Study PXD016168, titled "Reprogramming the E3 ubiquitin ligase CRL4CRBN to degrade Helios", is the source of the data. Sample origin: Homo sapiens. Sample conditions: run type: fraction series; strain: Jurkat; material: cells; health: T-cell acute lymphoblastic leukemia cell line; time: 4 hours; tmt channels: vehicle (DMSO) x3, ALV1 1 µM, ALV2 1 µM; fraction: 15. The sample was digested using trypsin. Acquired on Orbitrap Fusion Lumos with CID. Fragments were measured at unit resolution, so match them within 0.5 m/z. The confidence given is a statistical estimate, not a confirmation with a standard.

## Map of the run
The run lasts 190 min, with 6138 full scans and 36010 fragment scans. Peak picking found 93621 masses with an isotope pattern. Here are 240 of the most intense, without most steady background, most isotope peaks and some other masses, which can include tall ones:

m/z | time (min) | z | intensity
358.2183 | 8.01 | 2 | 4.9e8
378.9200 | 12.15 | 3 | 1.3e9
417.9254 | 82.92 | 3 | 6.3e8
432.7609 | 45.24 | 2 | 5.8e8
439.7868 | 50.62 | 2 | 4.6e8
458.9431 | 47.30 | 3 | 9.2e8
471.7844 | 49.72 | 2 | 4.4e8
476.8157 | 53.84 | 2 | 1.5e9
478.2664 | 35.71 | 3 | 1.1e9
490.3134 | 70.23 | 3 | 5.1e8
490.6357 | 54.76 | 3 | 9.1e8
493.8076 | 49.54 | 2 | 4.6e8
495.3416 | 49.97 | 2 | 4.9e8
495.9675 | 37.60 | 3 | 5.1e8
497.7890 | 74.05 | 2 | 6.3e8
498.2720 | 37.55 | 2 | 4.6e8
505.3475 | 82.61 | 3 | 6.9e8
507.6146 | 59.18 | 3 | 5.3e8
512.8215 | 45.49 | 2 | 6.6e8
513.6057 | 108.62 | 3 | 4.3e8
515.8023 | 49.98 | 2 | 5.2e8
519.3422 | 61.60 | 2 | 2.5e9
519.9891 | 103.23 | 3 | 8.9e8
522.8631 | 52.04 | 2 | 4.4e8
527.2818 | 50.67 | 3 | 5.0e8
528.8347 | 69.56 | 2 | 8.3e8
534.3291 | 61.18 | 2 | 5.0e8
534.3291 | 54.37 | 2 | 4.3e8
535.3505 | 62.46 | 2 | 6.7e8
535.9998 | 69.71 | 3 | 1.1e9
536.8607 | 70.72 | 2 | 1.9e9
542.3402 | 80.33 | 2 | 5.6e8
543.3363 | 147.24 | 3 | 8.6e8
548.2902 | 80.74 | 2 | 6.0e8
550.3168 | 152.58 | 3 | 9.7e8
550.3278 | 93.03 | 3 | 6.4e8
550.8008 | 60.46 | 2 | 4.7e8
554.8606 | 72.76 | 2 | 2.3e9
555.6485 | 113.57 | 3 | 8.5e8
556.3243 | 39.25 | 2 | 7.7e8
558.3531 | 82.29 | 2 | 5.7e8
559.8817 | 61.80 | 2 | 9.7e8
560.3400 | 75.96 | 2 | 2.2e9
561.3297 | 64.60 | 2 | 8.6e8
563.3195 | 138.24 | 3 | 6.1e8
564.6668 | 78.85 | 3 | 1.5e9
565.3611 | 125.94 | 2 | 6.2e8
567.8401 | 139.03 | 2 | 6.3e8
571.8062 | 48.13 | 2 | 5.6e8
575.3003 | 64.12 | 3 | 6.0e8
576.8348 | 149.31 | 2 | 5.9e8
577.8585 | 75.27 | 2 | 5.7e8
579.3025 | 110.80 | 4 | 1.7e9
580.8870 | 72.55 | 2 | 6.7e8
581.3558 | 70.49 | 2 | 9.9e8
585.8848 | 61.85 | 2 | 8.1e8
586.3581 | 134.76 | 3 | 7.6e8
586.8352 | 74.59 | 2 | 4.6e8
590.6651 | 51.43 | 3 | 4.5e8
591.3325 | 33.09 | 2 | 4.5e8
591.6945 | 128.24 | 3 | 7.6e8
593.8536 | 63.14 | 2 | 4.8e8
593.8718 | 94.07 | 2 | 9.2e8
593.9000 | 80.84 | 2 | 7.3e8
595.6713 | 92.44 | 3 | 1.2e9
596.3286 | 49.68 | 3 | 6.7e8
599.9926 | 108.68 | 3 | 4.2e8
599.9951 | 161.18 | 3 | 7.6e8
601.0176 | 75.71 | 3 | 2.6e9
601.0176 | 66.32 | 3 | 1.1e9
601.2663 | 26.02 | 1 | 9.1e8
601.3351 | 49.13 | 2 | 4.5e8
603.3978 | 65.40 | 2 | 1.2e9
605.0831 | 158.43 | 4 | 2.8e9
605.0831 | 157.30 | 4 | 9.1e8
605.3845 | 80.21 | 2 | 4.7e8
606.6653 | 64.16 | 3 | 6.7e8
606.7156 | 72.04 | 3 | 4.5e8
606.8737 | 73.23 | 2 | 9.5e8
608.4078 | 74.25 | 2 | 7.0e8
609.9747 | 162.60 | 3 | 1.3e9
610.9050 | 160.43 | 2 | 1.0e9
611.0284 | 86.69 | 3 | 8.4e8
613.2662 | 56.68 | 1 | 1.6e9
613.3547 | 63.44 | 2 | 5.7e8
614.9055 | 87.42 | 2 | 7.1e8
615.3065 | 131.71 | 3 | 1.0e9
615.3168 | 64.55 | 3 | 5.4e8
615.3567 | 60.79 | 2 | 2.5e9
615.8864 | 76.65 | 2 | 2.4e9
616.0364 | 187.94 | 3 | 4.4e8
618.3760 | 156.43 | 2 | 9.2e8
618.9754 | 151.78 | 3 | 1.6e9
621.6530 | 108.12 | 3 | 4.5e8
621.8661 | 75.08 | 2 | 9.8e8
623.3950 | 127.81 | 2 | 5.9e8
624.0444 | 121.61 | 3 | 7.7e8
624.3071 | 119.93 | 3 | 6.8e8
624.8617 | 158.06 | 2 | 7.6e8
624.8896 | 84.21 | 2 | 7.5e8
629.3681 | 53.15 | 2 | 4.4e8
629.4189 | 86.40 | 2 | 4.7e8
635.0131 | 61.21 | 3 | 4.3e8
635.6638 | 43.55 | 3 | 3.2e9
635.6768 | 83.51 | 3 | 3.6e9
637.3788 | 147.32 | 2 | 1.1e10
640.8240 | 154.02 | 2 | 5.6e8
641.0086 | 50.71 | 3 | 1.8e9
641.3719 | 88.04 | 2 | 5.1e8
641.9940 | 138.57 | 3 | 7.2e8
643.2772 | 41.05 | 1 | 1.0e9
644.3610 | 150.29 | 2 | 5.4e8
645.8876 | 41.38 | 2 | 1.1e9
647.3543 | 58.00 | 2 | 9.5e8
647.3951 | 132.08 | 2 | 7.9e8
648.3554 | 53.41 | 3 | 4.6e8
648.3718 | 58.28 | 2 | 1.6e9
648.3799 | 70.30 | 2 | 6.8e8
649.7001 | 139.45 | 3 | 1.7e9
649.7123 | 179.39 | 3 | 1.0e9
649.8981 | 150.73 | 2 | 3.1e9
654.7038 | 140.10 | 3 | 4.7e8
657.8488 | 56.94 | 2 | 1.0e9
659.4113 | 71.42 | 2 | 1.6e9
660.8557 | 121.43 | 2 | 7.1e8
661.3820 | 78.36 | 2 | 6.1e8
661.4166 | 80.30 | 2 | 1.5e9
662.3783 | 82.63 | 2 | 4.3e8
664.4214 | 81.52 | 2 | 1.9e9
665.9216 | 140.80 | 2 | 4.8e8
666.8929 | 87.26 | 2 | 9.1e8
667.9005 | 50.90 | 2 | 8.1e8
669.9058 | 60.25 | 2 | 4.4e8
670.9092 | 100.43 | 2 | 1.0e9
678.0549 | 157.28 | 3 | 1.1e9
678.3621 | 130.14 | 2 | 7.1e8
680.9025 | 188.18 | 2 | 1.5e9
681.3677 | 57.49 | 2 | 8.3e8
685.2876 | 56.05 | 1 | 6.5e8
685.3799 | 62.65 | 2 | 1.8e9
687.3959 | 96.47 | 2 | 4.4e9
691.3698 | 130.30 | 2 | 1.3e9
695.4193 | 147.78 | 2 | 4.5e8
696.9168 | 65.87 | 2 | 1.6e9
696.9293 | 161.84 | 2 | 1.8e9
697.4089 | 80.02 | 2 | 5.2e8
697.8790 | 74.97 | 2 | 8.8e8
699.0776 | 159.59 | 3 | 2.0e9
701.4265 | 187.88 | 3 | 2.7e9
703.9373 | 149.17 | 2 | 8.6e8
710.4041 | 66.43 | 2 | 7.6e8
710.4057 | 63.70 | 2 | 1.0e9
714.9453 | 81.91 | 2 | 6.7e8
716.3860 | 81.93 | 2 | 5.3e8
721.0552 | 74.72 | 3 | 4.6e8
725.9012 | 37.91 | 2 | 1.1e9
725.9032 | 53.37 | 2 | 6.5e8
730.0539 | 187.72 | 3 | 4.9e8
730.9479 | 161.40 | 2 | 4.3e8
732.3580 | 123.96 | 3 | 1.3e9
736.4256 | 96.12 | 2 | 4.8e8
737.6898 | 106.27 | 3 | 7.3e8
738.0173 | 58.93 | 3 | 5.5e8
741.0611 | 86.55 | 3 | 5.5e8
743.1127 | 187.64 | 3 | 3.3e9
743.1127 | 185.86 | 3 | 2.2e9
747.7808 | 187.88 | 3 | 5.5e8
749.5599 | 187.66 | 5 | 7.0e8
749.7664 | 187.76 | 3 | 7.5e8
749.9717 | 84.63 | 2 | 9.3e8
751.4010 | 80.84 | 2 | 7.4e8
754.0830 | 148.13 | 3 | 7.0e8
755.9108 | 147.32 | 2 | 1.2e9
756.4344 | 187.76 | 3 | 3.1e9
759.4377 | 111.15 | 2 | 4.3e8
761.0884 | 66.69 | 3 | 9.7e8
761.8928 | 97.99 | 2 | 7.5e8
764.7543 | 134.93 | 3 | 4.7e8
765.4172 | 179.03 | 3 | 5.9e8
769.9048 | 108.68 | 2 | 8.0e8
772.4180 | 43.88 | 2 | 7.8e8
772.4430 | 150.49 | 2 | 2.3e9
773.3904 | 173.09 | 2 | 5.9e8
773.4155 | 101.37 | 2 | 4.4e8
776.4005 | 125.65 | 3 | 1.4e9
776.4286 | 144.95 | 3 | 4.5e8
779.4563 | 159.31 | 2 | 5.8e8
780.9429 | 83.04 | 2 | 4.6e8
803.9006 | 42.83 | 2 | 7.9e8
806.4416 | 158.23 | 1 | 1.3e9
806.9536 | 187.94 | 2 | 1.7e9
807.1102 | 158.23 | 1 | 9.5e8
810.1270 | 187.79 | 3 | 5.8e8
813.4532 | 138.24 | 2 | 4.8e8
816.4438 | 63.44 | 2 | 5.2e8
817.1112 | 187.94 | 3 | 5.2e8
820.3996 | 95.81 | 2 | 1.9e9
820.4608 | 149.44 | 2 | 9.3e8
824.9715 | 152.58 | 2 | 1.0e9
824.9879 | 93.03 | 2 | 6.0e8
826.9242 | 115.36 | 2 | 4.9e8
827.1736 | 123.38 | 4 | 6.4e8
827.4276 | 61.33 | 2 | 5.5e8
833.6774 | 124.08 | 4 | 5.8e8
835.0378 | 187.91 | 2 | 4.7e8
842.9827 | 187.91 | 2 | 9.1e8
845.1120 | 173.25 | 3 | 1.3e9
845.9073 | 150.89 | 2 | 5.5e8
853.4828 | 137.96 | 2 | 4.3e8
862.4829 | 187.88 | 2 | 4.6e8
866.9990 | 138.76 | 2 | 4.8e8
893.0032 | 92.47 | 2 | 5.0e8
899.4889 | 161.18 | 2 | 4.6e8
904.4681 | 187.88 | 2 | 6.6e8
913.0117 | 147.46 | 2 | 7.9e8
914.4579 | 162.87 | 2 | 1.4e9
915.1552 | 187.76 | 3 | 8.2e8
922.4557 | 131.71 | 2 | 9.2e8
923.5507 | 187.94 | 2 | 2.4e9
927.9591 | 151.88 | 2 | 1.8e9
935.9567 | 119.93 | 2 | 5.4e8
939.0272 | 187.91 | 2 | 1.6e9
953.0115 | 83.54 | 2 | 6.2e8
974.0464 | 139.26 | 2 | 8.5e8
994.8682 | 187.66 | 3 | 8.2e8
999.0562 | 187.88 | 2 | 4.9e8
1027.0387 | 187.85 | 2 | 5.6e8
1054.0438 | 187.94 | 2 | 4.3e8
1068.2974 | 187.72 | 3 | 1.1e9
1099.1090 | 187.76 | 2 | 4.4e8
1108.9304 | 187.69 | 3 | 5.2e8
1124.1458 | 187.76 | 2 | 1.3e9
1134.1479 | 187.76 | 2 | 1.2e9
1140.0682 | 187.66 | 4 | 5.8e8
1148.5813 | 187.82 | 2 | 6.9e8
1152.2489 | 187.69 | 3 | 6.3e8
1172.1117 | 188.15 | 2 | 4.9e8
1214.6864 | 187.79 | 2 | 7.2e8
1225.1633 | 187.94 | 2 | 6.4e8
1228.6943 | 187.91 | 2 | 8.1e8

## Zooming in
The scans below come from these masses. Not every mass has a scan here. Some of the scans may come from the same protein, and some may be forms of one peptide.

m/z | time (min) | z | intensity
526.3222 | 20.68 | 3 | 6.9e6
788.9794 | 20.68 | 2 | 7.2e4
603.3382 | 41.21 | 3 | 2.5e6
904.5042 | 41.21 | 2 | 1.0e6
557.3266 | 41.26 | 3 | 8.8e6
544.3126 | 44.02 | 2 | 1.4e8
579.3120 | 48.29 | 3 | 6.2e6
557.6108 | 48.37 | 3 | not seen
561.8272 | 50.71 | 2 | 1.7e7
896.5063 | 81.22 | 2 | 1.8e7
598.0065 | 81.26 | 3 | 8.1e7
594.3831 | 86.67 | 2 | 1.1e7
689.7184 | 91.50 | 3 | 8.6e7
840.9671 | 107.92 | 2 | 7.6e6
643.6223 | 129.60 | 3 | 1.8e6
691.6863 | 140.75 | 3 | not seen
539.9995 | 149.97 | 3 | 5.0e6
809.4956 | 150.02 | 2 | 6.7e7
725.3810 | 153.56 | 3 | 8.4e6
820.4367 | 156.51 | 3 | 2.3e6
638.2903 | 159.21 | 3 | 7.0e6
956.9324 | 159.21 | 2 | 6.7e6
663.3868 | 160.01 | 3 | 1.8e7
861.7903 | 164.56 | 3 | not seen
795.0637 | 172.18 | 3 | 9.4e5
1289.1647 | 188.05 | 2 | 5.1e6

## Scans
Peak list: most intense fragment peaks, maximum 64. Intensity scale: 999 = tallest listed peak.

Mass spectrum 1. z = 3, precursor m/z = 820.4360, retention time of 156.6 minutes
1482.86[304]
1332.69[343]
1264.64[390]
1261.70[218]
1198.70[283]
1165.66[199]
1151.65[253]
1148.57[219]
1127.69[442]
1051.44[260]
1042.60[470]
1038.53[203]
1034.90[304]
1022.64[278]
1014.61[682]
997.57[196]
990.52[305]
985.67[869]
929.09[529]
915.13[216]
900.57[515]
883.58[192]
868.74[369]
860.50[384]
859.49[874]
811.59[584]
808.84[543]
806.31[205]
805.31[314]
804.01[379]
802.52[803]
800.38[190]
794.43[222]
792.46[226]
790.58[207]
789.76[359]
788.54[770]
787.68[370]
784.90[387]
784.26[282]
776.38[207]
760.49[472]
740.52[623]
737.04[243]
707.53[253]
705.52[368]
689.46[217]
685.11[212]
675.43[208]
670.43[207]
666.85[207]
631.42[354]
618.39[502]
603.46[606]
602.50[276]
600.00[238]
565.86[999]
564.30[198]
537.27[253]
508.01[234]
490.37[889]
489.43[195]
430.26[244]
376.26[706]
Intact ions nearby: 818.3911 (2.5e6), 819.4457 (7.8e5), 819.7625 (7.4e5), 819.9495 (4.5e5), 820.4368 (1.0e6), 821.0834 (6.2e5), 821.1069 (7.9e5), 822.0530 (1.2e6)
Best hit: [+229.1629]-C[+57.0215]VEAAVMTGLALNC[+57.0215]HINK[+229.1629]
Certainty: 99%
Other contenders: none close
Source protein: Glutamyl-tRNA(Gln) amidotransferase subunit B, mitochondrial (GATB, O75879)
Fragment matches:
376.26 → y1
490.37 → y2
603.46 → y3
740.52 → y4
900.57 → y5
1014.61 → y6
508.01 → y6++
1127.69 → y7
564.30 → y7++
1198.70 → y8
600.00 → y8++
685.11 → y10++
489.43 → b2
618.39 → b3
689.46 → b4
760.49 → b5
859.49 → b6
430.26 → b6++
990.52 → b7
1148.57 → b9
1261.70 → b10
631.42 → b10++
1332.69 → b11
666.85 → b11++
929.09 → b15++
985.67 → b16++
1042.60 → b17++
883.58 → y5-NH3
997.57 → y6-NH3
565.86 → b9-H2O++

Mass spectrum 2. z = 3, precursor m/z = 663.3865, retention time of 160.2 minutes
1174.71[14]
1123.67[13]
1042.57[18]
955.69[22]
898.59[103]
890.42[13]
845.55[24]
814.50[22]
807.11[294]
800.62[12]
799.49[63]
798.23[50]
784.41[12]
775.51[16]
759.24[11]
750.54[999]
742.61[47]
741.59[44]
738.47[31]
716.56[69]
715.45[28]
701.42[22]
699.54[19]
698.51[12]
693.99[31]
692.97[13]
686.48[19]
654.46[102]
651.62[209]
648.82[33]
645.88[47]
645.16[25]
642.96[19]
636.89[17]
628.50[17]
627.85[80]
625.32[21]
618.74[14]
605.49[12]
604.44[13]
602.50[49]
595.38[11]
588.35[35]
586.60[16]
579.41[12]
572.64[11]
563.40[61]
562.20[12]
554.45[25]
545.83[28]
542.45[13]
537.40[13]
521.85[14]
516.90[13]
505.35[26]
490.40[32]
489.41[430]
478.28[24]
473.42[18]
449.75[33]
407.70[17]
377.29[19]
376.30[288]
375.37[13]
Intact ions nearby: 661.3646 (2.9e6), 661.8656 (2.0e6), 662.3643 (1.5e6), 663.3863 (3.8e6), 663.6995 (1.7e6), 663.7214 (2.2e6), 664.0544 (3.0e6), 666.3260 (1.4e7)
Best hit: [+229.1629]-LNNDLVGSTENLLK[+229.1629]
Certainty: 99%
Other contenders: none close
Source protein: Macoilin (MACO1, Q8N5G2)
Fragment matches:
376.30 → y1
489.41 → y2
602.50 → y3
716.56 → y4
845.55 → y5
545.83 → y8++
651.62 → y10++
799.49 → b5
898.59 → b6
955.69 → b7
478.28 → b7++
693.99 → b11++
750.54 → b12++
807.11 → b13++
814.50 → y13-H2O++
554.45 → b3-NH3
563.40 → b9-H2O++
627.85 → b10-H2O++
741.59 → b12-H2O++
377.29 → y1 isotope
490.40 → y2 isotope
800.62 → b5 isotope

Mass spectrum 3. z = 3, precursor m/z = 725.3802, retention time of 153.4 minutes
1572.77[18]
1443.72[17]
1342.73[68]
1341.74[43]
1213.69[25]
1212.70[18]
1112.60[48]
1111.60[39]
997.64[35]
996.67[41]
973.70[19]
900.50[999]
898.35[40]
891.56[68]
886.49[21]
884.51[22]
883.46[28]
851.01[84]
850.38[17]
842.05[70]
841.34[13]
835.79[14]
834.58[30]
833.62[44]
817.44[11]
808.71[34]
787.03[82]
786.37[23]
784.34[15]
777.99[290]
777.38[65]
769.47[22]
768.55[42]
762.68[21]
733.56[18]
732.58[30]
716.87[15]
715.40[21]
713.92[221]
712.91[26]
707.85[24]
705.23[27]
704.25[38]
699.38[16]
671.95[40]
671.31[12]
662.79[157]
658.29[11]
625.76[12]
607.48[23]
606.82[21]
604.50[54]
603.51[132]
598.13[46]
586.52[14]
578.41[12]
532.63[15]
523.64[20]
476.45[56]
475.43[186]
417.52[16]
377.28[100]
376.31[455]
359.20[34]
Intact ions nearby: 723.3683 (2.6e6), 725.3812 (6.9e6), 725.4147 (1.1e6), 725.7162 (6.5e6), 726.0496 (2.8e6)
Best hit: [+229.1629]-FYDIDLDTETEQVK[+229.1629]
Certainty: 99%
Other contenders: none close
Source protein: Monofunctional C1-tetrahydrofolate synthase, mitochondrial (MTHFD1L, Q6UB35)
Fragment matches:
376.31 → y1
475.43 → y2
603.51 → y3
732.58 → y4
833.62 → y5
704.25 → y10++
768.55 → b4
883.46 → b5
996.67 → b6
1111.60 → b7
1212.70 → b8
606.82 → b8++
1341.74 → b9
786.37 → b11++
712.91 → b10-H2O++
662.79 → b9-H2O++ or b9-NH3++
476.45 → y2 isotope
604.50 → y3 isotope
733.56 → y4 isotope
769.47 → b4 isotope
834.58 → y5 isotope

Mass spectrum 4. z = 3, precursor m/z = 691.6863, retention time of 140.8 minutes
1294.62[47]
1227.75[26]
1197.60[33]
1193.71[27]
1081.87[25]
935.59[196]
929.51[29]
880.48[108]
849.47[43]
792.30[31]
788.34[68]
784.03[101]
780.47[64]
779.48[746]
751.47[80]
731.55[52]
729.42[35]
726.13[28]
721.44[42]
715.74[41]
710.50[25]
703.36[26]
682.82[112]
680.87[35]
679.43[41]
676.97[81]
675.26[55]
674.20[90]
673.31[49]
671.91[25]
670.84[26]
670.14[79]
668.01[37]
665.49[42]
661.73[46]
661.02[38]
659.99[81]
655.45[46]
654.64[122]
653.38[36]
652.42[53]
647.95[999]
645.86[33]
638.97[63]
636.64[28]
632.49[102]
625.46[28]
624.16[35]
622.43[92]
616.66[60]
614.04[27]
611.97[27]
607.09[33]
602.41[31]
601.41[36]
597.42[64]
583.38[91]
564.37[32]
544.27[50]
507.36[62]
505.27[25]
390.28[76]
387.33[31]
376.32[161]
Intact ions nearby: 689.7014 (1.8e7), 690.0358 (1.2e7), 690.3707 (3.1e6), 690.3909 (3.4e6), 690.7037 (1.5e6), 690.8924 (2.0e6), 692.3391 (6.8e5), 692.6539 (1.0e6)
Best hit: [+229.1629]-ALAFM[+15.9949]PPGYEEDMK[+229.1629]
Certainty: 99%
Other contenders: none close
Source protein: N-alpha-acetyltransferase 15, NatA auxiliary subunit (NAA15, Q9BXJ9)
Fragment matches:
376.32 → y1
507.36 → y2
622.43 → y3
751.47 → y4
880.48 → y5
1197.60 → y8
1294.62 → y9
647.95 → y9++
721.44 → y10++
632.49 → b4
779.48 → b5
1193.71 → b9
597.42 → b9++
784.03 → b12++
849.47 → b13++
780.47 → b5 isotope

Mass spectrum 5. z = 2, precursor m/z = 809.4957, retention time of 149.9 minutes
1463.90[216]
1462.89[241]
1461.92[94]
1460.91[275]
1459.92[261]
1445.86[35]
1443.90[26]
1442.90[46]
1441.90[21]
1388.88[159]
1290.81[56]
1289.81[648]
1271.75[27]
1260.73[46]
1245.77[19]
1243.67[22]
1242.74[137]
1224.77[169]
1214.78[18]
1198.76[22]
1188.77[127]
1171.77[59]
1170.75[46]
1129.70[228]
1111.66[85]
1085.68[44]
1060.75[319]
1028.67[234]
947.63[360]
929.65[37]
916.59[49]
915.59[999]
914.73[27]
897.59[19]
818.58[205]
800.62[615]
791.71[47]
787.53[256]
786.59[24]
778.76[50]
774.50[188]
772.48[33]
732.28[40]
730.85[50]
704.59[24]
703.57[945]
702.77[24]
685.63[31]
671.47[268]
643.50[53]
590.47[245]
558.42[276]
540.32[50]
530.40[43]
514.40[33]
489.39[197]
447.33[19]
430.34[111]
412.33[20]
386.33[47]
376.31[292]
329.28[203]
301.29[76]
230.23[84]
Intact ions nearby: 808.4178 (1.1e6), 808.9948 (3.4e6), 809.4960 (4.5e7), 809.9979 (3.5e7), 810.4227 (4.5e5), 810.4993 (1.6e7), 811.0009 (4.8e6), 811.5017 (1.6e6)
Best hit: [+229.1629]-VTQLEDLTLK[+229.1629]
Certainty: 99%
Other contenders: none close
Source protein: Kinesin-like protein KIF15 (KIF15, Q9NS87)
Fragment matches:
376.31 → y1
489.39 → y2
590.47 → y3
703.57 → y4
818.58 → y5
947.63 → y6
1060.75 → y7
1188.77 → y8
1289.81 → y9
329.28 → b1
430.34 → b2
558.42 → b3
671.47 → b4
915.59 → b6
1028.67 → b7
1129.70 → b8
1242.74 → b9
685.63 → y4-H2O
929.65 → y6-H2O
1170.75 → y8-H2O
1171.77 → y8-NH3
1271.75 → y9-H2O
412.33 → b2-H2O
540.32 → b3-H2O
897.59 → b6-H2O
1111.66 → b8-H2O
1224.77 → b9-H2O
301.29 → a1
530.40 → a3
643.50 → a4
772.48 → a5
1214.78 → a9
704.59 → y4 isotope
916.59 → b6 isotope
1243.67 → b9 isotope
1290.81 → y9 isotope

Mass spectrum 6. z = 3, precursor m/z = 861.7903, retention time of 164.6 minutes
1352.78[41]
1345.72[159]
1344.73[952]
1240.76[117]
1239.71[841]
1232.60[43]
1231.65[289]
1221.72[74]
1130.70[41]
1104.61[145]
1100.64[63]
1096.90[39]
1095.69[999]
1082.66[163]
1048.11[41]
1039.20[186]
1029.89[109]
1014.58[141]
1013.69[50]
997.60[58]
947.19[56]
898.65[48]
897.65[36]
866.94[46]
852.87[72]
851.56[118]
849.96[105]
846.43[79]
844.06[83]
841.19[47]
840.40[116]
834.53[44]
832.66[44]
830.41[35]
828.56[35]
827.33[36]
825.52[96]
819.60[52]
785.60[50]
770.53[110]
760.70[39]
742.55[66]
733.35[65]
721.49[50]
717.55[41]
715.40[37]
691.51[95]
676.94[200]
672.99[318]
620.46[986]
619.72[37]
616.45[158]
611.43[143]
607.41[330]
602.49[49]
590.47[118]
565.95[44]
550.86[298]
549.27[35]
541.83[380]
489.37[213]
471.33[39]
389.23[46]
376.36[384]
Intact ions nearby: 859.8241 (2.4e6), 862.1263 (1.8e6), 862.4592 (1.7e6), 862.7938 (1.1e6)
Best hit: [+229.1629]-QIEGLDQSMLPQYC[+57.0215]TTIK[+229.1629]
Certainty: 99%
Other contenders: none close
Source protein: Kinase D-interacting substrate of 220 kDa (KIDINS220, Q9ULH0)
Fragment matches:
376.36 → y1
489.37 → y2
590.47 → y3
691.51 → y4
851.56 → y5
1014.58 → y6
1239.71 → y8
620.46 → y8++
1352.78 → y9
676.94 → y9++
849.96 → y12++
471.33 → b2
770.53 → b5
1013.69 → b7
1100.64 → b8
550.86 → b8++
1231.65 → b9
616.45 → b9++
1344.73 → b10
672.99 → b10++
721.49 → b11++
785.60 → b12++
866.94 → b13++
947.19 → b14++
834.53 → y5-NH3
1221.72 → y8-H2O
1082.66 → b8-H2O
607.41 → b9-H2O++
1039.20 → b16-H2O++
1095.69 → b17-H2O++
1104.61 → b17++ or y17-H2O++
1232.60 → b9 isotope
1240.76 → y8 isotope
1345.72 → b10 isotope

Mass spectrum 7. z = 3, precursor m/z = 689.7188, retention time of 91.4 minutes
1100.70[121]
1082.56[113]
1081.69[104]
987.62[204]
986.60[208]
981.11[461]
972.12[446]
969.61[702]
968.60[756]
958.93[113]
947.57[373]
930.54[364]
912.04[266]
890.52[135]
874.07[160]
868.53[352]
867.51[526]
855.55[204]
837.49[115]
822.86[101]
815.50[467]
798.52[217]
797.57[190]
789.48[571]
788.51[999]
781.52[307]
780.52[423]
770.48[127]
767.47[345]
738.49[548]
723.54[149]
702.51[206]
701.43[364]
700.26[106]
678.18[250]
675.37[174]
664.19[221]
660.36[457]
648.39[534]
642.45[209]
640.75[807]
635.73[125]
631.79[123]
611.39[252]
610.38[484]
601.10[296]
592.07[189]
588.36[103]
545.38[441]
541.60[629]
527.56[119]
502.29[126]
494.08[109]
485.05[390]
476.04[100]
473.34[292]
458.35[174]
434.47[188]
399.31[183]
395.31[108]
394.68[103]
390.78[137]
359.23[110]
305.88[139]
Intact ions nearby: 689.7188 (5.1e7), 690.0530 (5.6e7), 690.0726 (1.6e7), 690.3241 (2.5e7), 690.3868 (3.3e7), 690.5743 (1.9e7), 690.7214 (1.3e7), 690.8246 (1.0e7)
Best hit: [+229.1629]-EQTLSPTITSGLHNIAR
Certainty: 99%
Other contenders: none close
Source protein: Protein transport protein Sec31A (SEC31A, O94979)
Fragment matches:
473.34 → y4
610.38 → y5
305.88 → y5++
723.54 → y6
780.52 → y7
390.78 → y7++
867.51 → y8
434.47 → y8++
968.60 → y9
485.05 → y9++
1081.69 → y10
541.60 → y10++
640.75 → y12++
588.36 → b3
701.43 → b4
788.51 → b5
986.60 → b7
601.10 → b9++
770.48 → b5-H2O
359.23 → b1 or y3
592.07 → y11++ or b9-H2O++
611.39 → y5 isotope
702.51 → b4 isotope
789.48 → b5 isotope
868.53 → y8 isotope

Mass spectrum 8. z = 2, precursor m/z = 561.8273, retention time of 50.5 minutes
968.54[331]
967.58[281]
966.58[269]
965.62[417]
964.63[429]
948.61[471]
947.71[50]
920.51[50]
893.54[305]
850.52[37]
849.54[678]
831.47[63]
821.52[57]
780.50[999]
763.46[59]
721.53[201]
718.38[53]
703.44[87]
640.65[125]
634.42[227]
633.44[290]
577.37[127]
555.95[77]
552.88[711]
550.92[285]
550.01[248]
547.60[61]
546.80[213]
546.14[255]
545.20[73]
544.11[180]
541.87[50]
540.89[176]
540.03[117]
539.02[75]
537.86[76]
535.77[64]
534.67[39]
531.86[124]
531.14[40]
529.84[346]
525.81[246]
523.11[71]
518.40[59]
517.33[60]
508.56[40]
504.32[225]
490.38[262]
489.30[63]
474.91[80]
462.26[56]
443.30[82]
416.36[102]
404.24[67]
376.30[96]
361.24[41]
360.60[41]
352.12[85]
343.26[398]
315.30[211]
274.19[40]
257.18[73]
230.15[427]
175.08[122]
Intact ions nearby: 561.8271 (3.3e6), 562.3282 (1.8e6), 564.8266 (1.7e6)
Best hit: [+229.1629]-LFSGSQVR
Certainty: 99%
Other contenders: none close
Source protein: Glutamyl-tRNA(Gln) amidotransferase subunit B, mitochondrial (GATB, O75879)
Fragment matches:
175.08 → y1
274.19 → y2
489.30 → y4
633.44 → y6
780.50 → y7
343.26 → b1
490.38 → b2
577.37 → b3
721.53 → b5
849.54 → b6
948.61 → b7
257.18 → y2-NH3
763.46 → y7-NH3
703.44 → b5-H2O
831.47 → b6-H2O
315.30 → a1
821.52 → a6
552.88 → prec-H2O++
850.52 → b6 isotope

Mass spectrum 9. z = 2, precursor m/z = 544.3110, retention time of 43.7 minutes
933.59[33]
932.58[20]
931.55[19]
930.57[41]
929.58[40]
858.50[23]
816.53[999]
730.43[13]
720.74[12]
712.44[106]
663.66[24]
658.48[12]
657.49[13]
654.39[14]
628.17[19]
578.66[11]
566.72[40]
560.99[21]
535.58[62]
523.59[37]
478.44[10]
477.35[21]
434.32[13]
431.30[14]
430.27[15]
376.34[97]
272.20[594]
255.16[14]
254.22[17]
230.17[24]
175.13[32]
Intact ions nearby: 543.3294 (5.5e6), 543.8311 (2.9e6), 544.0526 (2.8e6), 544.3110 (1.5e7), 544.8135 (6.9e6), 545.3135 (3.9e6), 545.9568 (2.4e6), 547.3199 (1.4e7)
Best hit: [+229.1629]-MLPSASPR
Certainty: 75%
Other contenders: something else (25%)
Source protein: Isoform 3 of E3 ubiquitin-protein ligase RNF170 (RNF170, Q96K19-3), if the peptide is right
Fragment matches:
175.13 → y1
272.20 → y2
816.53 → b6
712.44 → b5-NH3
535.58 → prec-H2O++

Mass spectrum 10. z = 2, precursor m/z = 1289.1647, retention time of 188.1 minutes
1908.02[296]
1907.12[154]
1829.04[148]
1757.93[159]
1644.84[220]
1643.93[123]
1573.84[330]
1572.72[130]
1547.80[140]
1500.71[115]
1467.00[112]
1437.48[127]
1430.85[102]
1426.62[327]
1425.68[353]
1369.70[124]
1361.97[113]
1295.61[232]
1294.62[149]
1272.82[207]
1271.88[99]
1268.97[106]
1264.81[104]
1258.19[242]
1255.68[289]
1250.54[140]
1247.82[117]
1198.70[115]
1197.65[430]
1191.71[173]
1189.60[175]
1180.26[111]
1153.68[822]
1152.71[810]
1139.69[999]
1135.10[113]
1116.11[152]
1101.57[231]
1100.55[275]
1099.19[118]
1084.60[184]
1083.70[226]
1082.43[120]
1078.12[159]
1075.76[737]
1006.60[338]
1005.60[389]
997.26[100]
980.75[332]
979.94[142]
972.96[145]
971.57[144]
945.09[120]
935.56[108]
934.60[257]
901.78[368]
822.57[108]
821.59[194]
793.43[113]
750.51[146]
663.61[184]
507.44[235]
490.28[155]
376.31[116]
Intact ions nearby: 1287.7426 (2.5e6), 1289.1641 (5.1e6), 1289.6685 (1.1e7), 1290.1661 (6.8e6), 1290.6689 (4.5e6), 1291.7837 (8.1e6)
Against scan 4, this peptide measures about 504.28 Da heavier. The peaks in common include that scan's y1, y2, y8 and y9.
Best hit: [+229.1629]-LFPYALAFMPPGYEEDMK[+229.1629]
Certainty: 99%
Other contenders: none close
Source protein: N-alpha-acetyltransferase 15, NatA auxiliary subunit (NAA15, Q9BXJ9)
Fragment matches:
376.31 → y1
507.44 → y2
1100.55 → y7
1197.65 → y8
1294.62 → y9
1425.68 → y10
1572.72 → y11
1643.93 → y12
750.51 → b4
821.59 → b5
934.60 → b6
1005.60 → b7
1152.71 → b8
793.43 → a5
490.28 → b2 or y2-NH3
935.56 → b6 isotope
1101.57 → y7 isotope
1198.70 → y8 isotope
1426.62 → y10 isotope

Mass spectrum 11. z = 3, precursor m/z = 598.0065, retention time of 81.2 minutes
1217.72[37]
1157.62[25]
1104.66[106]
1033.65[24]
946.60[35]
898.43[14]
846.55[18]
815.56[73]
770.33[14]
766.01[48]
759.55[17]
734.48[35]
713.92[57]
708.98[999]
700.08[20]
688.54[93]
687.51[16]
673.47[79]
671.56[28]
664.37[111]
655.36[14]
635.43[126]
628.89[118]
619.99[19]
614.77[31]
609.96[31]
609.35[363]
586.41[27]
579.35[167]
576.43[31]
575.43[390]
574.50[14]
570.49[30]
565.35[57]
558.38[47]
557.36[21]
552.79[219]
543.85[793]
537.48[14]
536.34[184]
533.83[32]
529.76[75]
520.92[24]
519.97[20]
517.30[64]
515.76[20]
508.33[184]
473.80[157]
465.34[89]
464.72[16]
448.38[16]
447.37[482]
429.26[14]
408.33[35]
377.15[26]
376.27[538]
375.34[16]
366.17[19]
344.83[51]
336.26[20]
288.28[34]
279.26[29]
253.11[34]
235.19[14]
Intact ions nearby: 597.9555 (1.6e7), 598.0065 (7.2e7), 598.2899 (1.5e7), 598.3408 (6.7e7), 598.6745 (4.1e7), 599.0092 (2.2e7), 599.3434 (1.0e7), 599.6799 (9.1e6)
Best hit: [+229.1629]-TVQEQMSALQAK[+229.1629]
Certainty: 99%
Other contenders: none close
Source protein: Kinesin-like protein KIF15 (KIF15, Q9NS87)
Fragment matches:
376.27 → y1
447.37 → y2
575.43 → y3
288.28 → y3++
688.54 → y4
344.83 → y4++
759.55 → y5
846.55 → y6
815.56 → b5
946.60 → b6
473.80 → b6++
1033.65 → b7
517.30 → b7++
1104.66 → b8
552.79 → b8++
1217.72 → b9
609.35 → b9++
708.98 → b11++
557.36 → y3-H2O
671.56 → y4-NH3
508.33 → b7-H2O++
543.85 → b8-H2O++
664.37 → b10-H2O++
700.08 → b11-H2O++
377.15 → y1 isotope
448.38 → y2 isotope
576.43 → y3 isotope

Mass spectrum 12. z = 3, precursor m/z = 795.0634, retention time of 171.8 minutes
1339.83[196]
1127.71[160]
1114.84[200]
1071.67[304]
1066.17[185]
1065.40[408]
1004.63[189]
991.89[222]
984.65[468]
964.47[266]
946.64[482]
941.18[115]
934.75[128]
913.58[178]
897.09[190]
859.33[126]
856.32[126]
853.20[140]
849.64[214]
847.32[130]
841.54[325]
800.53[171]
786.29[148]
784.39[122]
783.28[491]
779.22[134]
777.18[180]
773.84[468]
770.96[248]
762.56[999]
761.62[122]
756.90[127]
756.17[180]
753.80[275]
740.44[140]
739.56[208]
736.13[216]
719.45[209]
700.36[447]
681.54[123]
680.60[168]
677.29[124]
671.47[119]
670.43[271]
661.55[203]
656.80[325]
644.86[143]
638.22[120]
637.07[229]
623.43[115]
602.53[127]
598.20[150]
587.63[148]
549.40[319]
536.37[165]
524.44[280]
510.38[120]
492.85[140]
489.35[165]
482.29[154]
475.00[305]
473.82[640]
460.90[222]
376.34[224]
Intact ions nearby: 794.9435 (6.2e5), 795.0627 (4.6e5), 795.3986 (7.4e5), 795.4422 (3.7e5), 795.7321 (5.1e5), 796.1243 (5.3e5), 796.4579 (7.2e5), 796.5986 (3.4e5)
Best hit: [+229.1629]-EQLAELASGQT[+79.9663]PPESFLTR
Certainty: 85%
Other contenders: [+229.1629]-EQLAELAS[+79.9663]GQTPPESFLTR (5%)
The fragments leave the site open.
Source protein: Kinesin-like protein KIF15 (KIF15, Q9NS87)
Fragment matches (top candidate):
536.37 → y4
623.43 → y5
849.64 → y7
946.64 → y8
473.82 → y8++
1127.71 → y9
656.80 → y11++
700.36 → y12++
736.13 → y13++
800.53 → b5
913.58 → b6
984.65 → b7
1071.67 → b8
1339.83 → b11-H3PO4
670.43 → b11-H3PO4++
762.56 → prec-H3PO4+++

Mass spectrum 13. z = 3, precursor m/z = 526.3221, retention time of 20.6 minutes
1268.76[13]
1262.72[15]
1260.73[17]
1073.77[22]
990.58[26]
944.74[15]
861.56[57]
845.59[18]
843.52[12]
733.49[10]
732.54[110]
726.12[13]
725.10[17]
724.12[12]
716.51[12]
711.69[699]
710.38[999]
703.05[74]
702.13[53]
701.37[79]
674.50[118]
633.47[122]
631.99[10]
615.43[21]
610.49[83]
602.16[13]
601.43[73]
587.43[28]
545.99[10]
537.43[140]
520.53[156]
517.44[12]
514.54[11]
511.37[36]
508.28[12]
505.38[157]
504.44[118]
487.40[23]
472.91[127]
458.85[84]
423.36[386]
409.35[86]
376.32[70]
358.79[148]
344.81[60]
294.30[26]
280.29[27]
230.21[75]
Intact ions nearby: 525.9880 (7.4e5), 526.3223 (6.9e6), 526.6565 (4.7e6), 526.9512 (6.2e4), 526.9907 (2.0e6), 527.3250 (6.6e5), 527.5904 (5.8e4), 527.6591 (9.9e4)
Best hit: [+229.1629]-K[+229.1629]EEVEQK[+229.1629]
Certainty: 99%
Other contenders: none close
Source protein: Kinesin-like protein KIF15 (KIF15, Q9NS87)
Fragment matches:
376.32 → y1
504.44 → y2
633.47 → y3
732.54 → y4
861.56 → y5
990.58 → y6
587.43 → b1
294.30 → b1++
716.51 → b2
358.79 → b2++
845.59 → b3
423.36 → b3++
944.74 → b4
472.91 → b4++
1073.77 → b5
537.43 → b5++
601.43 → b6++
615.43 → y3-H2O
520.53 → prec-H2O+++
733.49 → y4 isotope

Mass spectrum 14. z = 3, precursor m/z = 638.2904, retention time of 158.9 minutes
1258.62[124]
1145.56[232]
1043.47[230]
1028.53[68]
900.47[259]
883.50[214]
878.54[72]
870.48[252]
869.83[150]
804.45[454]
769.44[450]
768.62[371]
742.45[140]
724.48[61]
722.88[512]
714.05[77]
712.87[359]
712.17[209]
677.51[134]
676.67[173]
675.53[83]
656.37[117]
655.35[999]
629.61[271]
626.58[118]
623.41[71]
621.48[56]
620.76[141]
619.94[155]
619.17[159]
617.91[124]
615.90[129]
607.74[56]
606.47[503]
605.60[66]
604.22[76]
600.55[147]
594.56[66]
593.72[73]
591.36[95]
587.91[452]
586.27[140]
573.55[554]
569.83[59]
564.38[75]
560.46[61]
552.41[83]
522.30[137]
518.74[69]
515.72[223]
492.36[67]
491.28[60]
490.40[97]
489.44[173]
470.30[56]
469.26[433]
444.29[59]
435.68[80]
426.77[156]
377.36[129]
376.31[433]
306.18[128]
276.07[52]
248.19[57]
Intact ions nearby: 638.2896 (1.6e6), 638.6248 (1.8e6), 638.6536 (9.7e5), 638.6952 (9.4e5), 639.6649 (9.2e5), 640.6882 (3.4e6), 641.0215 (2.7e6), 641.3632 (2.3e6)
Best hit: [+229.1629]-FDYSQC[+57.0215]DIWYMR
Certainty: 99%
Other contenders: none close
Source protein: Polycomb protein EED (EED, O75530)
Fragment matches:
306.18 → y2
469.26 → y3
883.50 → y6
1043.47 → y7
522.30 → y7++
586.27 → y8++
492.36 → b2
742.45 → b4
870.48 → b5
515.72 → b6++
1145.56 → b7
573.55 → b7++
722.88 → b9++
804.45 → b10++
869.83 → b11++
724.48 → b4-H2O
564.38 → b7-H2O++
629.61 → y9++ or b8++
655.35 → y4 or b3
768.62 → y5 or y11++
1258.62 → y9 or b8
470.30 → y3 isotope

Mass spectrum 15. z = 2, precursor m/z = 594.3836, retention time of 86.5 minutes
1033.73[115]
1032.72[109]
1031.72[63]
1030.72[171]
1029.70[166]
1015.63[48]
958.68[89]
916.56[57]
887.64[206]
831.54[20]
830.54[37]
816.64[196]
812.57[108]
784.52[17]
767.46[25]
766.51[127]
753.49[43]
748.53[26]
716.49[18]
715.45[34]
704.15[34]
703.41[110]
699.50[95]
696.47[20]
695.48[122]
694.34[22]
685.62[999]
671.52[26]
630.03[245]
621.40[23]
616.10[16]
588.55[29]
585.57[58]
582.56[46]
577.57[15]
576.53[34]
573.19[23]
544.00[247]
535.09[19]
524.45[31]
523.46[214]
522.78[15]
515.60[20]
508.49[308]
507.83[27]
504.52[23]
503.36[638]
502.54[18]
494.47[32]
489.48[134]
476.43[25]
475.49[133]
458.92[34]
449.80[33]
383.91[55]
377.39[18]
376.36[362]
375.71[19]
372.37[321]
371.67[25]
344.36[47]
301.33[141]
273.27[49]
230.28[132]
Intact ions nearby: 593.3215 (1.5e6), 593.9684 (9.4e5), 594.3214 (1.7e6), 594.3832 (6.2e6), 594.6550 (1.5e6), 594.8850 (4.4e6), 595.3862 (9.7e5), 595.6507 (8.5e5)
Best hit: [+229.1629]-AAMPVLK[+229.1629]
Certainty: 99%
Other contenders: none close
Source protein: SWI/SNF-related matrix-associated actin-dependent regulator of chromatin subfamily A-like protein 1 (SMARCAL1, Q9NZC9)
Fragment matches:
376.36 → y1
489.48 → y2
588.55 → y3
685.62 → y4
816.64 → y5
887.64 → y6
301.33 → b1
372.37 → b2
503.36 → b3
699.50 → b5
812.57 → b6
582.56 → b4-H2O
273.27 → a1
344.36 → a2
475.49 → a3
671.52 → a5
585.57 → prec-H2O++
377.39 → y1 isotope
504.52 → b3 isotope

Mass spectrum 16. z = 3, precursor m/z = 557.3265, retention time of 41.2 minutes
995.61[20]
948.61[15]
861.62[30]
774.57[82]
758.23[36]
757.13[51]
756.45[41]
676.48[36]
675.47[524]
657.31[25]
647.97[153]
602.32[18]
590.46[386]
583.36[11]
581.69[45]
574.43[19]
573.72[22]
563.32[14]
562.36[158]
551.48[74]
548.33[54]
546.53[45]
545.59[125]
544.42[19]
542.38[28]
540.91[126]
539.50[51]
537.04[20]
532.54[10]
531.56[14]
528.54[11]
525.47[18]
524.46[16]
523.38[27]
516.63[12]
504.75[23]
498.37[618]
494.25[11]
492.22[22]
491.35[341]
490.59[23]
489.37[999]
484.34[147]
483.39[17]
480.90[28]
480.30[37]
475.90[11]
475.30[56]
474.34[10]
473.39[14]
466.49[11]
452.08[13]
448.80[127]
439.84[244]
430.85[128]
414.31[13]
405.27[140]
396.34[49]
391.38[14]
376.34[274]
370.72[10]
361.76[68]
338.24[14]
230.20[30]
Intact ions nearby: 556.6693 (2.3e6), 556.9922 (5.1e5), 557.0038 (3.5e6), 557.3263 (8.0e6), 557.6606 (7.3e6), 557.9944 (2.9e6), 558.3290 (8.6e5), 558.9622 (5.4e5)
Best hit: [+229.1629]-IAHGNSSVLADK[+229.1629]
Certainty: 99%
Other contenders: none close
Source protein: Monofunctional C1-tetrahydrofolate synthase, mitochondrial (MTHFD1L, Q6UB35)
Fragment matches:
376.34 → y1
491.35 → y2
562.36 → y3
675.47 → y4
774.57 → y5
861.62 → y6
948.61 → y7
361.76 → b5++
405.27 → b6++
448.80 → b7++
995.61 → b8
498.37 → b8++
590.46 → b10++
647.97 → b11++
756.45 → y5-H2O
439.84 → b7-H2O++
489.37 → b8-H2O++
492.22 → y2 isotope
563.32 → y3 isotope
676.48 → y4 isotope

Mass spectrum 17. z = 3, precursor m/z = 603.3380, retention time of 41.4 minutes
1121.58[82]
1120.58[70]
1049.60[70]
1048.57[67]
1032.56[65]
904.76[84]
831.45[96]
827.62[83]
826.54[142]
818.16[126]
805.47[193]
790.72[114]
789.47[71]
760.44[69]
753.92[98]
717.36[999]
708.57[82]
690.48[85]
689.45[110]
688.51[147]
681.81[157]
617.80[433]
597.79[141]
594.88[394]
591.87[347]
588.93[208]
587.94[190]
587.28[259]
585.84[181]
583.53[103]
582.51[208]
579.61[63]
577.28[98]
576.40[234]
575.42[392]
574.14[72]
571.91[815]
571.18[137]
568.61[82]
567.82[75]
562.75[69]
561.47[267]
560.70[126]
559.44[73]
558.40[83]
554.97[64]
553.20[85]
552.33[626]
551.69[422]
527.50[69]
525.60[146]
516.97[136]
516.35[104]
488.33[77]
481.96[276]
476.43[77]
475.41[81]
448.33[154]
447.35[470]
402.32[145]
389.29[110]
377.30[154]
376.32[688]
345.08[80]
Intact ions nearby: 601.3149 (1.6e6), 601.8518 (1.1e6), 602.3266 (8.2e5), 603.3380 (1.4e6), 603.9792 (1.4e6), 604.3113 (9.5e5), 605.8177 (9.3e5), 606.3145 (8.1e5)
Against scan 11, the neutral mass is about 15.99 Da heavier. Recurring here: that scan's y1, y2, y3 and y4. Shifted by that mass, divided by the ion's charge: that scan's b6++ to 481.96, b7 to 1049.60, b7++ to 525.60, b8 to 1120.58, b9++ to 617.80.
Best hit: [+229.1629]-TVQEQM[+15.9949]SALQAK[+229.1629]
Certainty: 99%
Other contenders: none close
Source protein: Kinesin-like protein KIF15 (KIF15, Q9NS87)
Fragment matches:
376.32 → y1
447.35 → y2
575.42 → y3
688.51 → y4
1121.58 → y8
558.40 → b3
481.96 → b6++
1049.60 → b7
525.60 → b7++
1120.58 → b8
617.80 → b9++
717.36 → b11++
488.33 → y7-H2O++
1032.56 → b7-NH3
516.35 → b7-H2O++
402.32 → a2
377.30 → y1 isotope
448.33 → y2 isotope

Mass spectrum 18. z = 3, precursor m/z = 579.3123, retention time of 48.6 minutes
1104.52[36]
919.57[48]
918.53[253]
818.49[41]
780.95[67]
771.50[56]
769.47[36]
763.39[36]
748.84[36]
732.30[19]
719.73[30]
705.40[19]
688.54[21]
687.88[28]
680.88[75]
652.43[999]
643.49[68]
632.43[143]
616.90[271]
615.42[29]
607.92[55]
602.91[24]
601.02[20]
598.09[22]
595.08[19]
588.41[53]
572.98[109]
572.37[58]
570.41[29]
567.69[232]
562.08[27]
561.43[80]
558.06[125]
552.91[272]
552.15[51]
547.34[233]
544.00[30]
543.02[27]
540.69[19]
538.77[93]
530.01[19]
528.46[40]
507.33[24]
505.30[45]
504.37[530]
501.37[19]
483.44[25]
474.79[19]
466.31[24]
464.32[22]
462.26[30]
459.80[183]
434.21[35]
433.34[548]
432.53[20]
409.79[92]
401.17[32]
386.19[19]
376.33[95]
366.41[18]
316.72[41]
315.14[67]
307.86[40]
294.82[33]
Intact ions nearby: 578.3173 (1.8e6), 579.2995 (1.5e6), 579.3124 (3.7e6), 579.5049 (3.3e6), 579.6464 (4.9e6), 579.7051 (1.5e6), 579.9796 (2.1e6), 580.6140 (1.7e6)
Best hit: [+229.1629]-QVADQM[+15.9949]WQAGK[+229.1629]
Certainty: 99%
Other contenders: none close
Source protein: Protein YIPF3 (YIPF3, Q9GZM5)
Fragment matches:
376.33 → y1
433.34 → y2
504.37 → y3
632.43 → y4
316.72 → y4++
818.49 → y5
409.79 → y5++
483.44 → y6++
547.34 → y7++
528.46 → b3
771.50 → b5
918.53 → b6
459.80 → b6++
1104.52 → b7
552.91 → b7++
616.90 → b8++
652.43 → b9++
434.21 → y2 isotope
505.30 → y3 isotope
919.57 → b6 isotope

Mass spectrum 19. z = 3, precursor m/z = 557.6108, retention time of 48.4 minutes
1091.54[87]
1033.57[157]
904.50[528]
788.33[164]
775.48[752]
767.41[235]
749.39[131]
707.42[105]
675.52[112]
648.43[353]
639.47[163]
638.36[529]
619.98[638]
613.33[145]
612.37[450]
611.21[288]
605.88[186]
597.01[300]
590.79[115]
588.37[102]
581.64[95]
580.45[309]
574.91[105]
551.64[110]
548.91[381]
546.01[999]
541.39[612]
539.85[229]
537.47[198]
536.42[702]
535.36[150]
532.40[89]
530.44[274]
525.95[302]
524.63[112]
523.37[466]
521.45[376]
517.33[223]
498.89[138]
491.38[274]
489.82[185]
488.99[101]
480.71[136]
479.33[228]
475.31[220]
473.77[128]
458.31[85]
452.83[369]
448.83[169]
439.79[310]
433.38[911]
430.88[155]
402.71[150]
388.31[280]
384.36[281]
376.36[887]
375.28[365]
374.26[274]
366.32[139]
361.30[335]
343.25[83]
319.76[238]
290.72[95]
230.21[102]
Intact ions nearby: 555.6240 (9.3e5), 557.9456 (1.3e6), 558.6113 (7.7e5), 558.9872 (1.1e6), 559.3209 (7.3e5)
Best hit: [+229.1629]-MPPGYEEDM[+15.9949]K[+229.1629]
Certainty: 99%
Other contenders: none close
Source protein: N-alpha-acetyltransferase 15, NatA auxiliary subunit (NAA15, Q9BXJ9)
Fragment matches:
376.36 → y1
523.37 → y2
638.36 → y3
319.76 → y3++
767.41 → y4
384.36 → y4++
448.83 → y5++
530.44 → y6++
361.30 → b1
458.31 → b2
612.37 → b4
775.48 → b5
388.31 → b5++
904.50 → b6
452.83 → b6++
1033.57 → b7
517.33 → b7++
574.91 → b8++
648.43 → b9++
749.39 → y4-H2O
551.64 → prec-H2O+++
613.33 → b4 isotope
639.47 → y3 isotope

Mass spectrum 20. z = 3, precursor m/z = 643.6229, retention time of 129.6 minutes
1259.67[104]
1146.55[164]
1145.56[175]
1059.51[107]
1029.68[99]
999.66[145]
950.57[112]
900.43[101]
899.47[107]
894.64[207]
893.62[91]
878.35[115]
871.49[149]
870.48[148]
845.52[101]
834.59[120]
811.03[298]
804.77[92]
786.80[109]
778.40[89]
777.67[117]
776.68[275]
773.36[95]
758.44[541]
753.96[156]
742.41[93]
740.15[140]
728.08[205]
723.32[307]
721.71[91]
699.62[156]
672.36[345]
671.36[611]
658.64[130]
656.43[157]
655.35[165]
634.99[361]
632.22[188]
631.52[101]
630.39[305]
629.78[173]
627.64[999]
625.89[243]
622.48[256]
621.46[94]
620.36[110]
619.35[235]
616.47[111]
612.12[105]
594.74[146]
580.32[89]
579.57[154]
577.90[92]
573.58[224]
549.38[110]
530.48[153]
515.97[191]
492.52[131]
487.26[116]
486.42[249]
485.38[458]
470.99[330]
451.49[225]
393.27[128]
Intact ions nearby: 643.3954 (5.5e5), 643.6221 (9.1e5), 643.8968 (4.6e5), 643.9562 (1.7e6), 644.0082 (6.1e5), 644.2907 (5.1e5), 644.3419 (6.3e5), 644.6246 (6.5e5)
Relative to scan 14, the neutral mass is about 16.00 Da heavier. Shared peaks include that scan's b2, b4, b5, b6++, b7, b7++ and b9++. Moved by the same mass, divided by the ion's charge: that scan's y3 to 485.38, y6 to 899.47, y7 to 1059.51, y7++ to 530.48.
Best hit: [+229.1629]-FDYSQC[+57.0215]DIWYM[+15.9949]R
Certainty: 99%
Other contenders: none close
Source protein: Polycomb protein EED (EED, O75530)
Fragment matches:
485.38 → y3
671.36 → y4
899.47 → y6
1059.51 → y7
530.48 → y7++
492.52 → b2
655.35 → b3
742.41 → b4
870.48 → b5
515.97 → b6++
1145.56 → b7
573.58 → b7++
723.32 → b9++
627.64 → a3
672.36 → y4 isotope

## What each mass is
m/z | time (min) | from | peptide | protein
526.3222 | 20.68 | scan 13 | [+229.1629]-K[+229.1629]EEVEQK[+229.1629] | KIF15
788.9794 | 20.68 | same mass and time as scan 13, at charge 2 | [+229.1629]-K[+229.1629]EEVEQK[+229.1629] | KIF15
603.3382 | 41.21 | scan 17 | [+229.1629]-TVQEQM[+15.9949]SALQAK[+229.1629] | KIF15
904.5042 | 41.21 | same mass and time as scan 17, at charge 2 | [+229.1629]-TVQEQM[+15.9949]SALQAK[+229.1629] | KIF15
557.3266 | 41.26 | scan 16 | [+229.1629]-IAHGNSSVLADK[+229.1629] | MTHFD1L
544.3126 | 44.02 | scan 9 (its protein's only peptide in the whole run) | [+229.1629]-MLPSASPR (uncertain) | RNF170, if the peptide is right (rests on one peptide)
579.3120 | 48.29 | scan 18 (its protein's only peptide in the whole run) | [+229.1629]-QVADQM[+15.9949]WQAGK[+229.1629] | YIPF3 (rests on one peptide)
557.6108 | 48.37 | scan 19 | [+229.1629]-MPPGYEEDM[+15.9949]K[+229.1629] | NAA15
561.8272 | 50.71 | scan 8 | [+229.1629]-LFSGSQVR | GATB
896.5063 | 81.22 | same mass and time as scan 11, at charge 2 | [+229.1629]-TVQEQMSALQAK[+229.1629] | KIF15
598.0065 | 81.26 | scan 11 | [+229.1629]-TVQEQMSALQAK[+229.1629] | KIF15
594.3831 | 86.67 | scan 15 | [+229.1629]-AAMPVLK[+229.1629] | SMARCAL1
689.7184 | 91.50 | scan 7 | [+229.1629]-EQTLSPTITSGLHNIAR | SEC31A
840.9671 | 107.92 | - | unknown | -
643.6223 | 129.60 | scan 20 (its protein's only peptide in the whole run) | [+229.1629]-FDYSQC[+57.0215]DIWYM[+15.9949]R | EED (rests on one peptide)
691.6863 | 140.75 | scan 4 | [+229.1629]-ALAFM[+15.9949]PPGYEEDMK[+229.1629] | NAA15
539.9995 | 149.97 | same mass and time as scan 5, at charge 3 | [+229.1629]-VTQLEDLTLK[+229.1629] | KIF15
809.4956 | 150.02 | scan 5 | [+229.1629]-VTQLEDLTLK[+229.1629] | KIF15
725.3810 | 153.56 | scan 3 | [+229.1629]-FYDIDLDTETEQVK[+229.1629] | MTHFD1L
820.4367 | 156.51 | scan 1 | [+229.1629]-C[+57.0215]VEAAVMTGLALNC[+57.0215]HINK[+229.1629] | GATB
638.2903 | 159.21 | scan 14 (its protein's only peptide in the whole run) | [+229.1629]-FDYSQC[+57.0215]DIWYMR | EED (rests on one peptide)
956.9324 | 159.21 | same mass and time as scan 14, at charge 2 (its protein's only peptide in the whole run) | [+229.1629]-FDYSQC[+57.0215]DIWYMR | EED (rests on one peptide)
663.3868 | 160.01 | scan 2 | [+229.1629]-LNNDLVGSTENLLK[+229.1629] | MACO1
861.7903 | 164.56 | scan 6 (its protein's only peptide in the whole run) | [+229.1629]-QIEGLDQSMLPQYC[+57.0215]TTIK[+229.1629] | KIDINS220 (rests on one peptide)
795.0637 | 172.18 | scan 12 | [+229.1629]-EQLAELASGQT[+79.9663]PPESFLTR (site uncertain) | KIF15
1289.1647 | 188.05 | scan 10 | [+229.1629]-LFPYALAFMPPGYEEDMK[+229.1629] | NAA15

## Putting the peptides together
- Scans 1 and 8: 2 peptides of Glutamyl-tRNA(Gln) amidotransferase subunit B, mitochondrial (GATB, O75879). These scans cover residues 81-88 and 115-132 of its 557 residues.
- Scans 3 and 16: 2 peptides of Monofunctional C1-tetrahydrofolate synthase, mitochondrial (MTHFD1L, Q6UB35). These scans cover residues 685-696 and 962-975 of its 978 residues.
- Scans 4, 10 and 19: 3 peptides of N-alpha-acetyltransferase 15, NatA auxiliary subunit (NAA15, Q9BXJ9). These scans cover residues 831-848 of its 866 residues.
- Scans 5, 11, 12, 13 and 17: 4 peptides of Kinesin-like protein KIF15 (KIF15, Q9NS87). These scans cover residues 389-407, 439-448, 721-732 and 1111-1117 of its 1388 residues.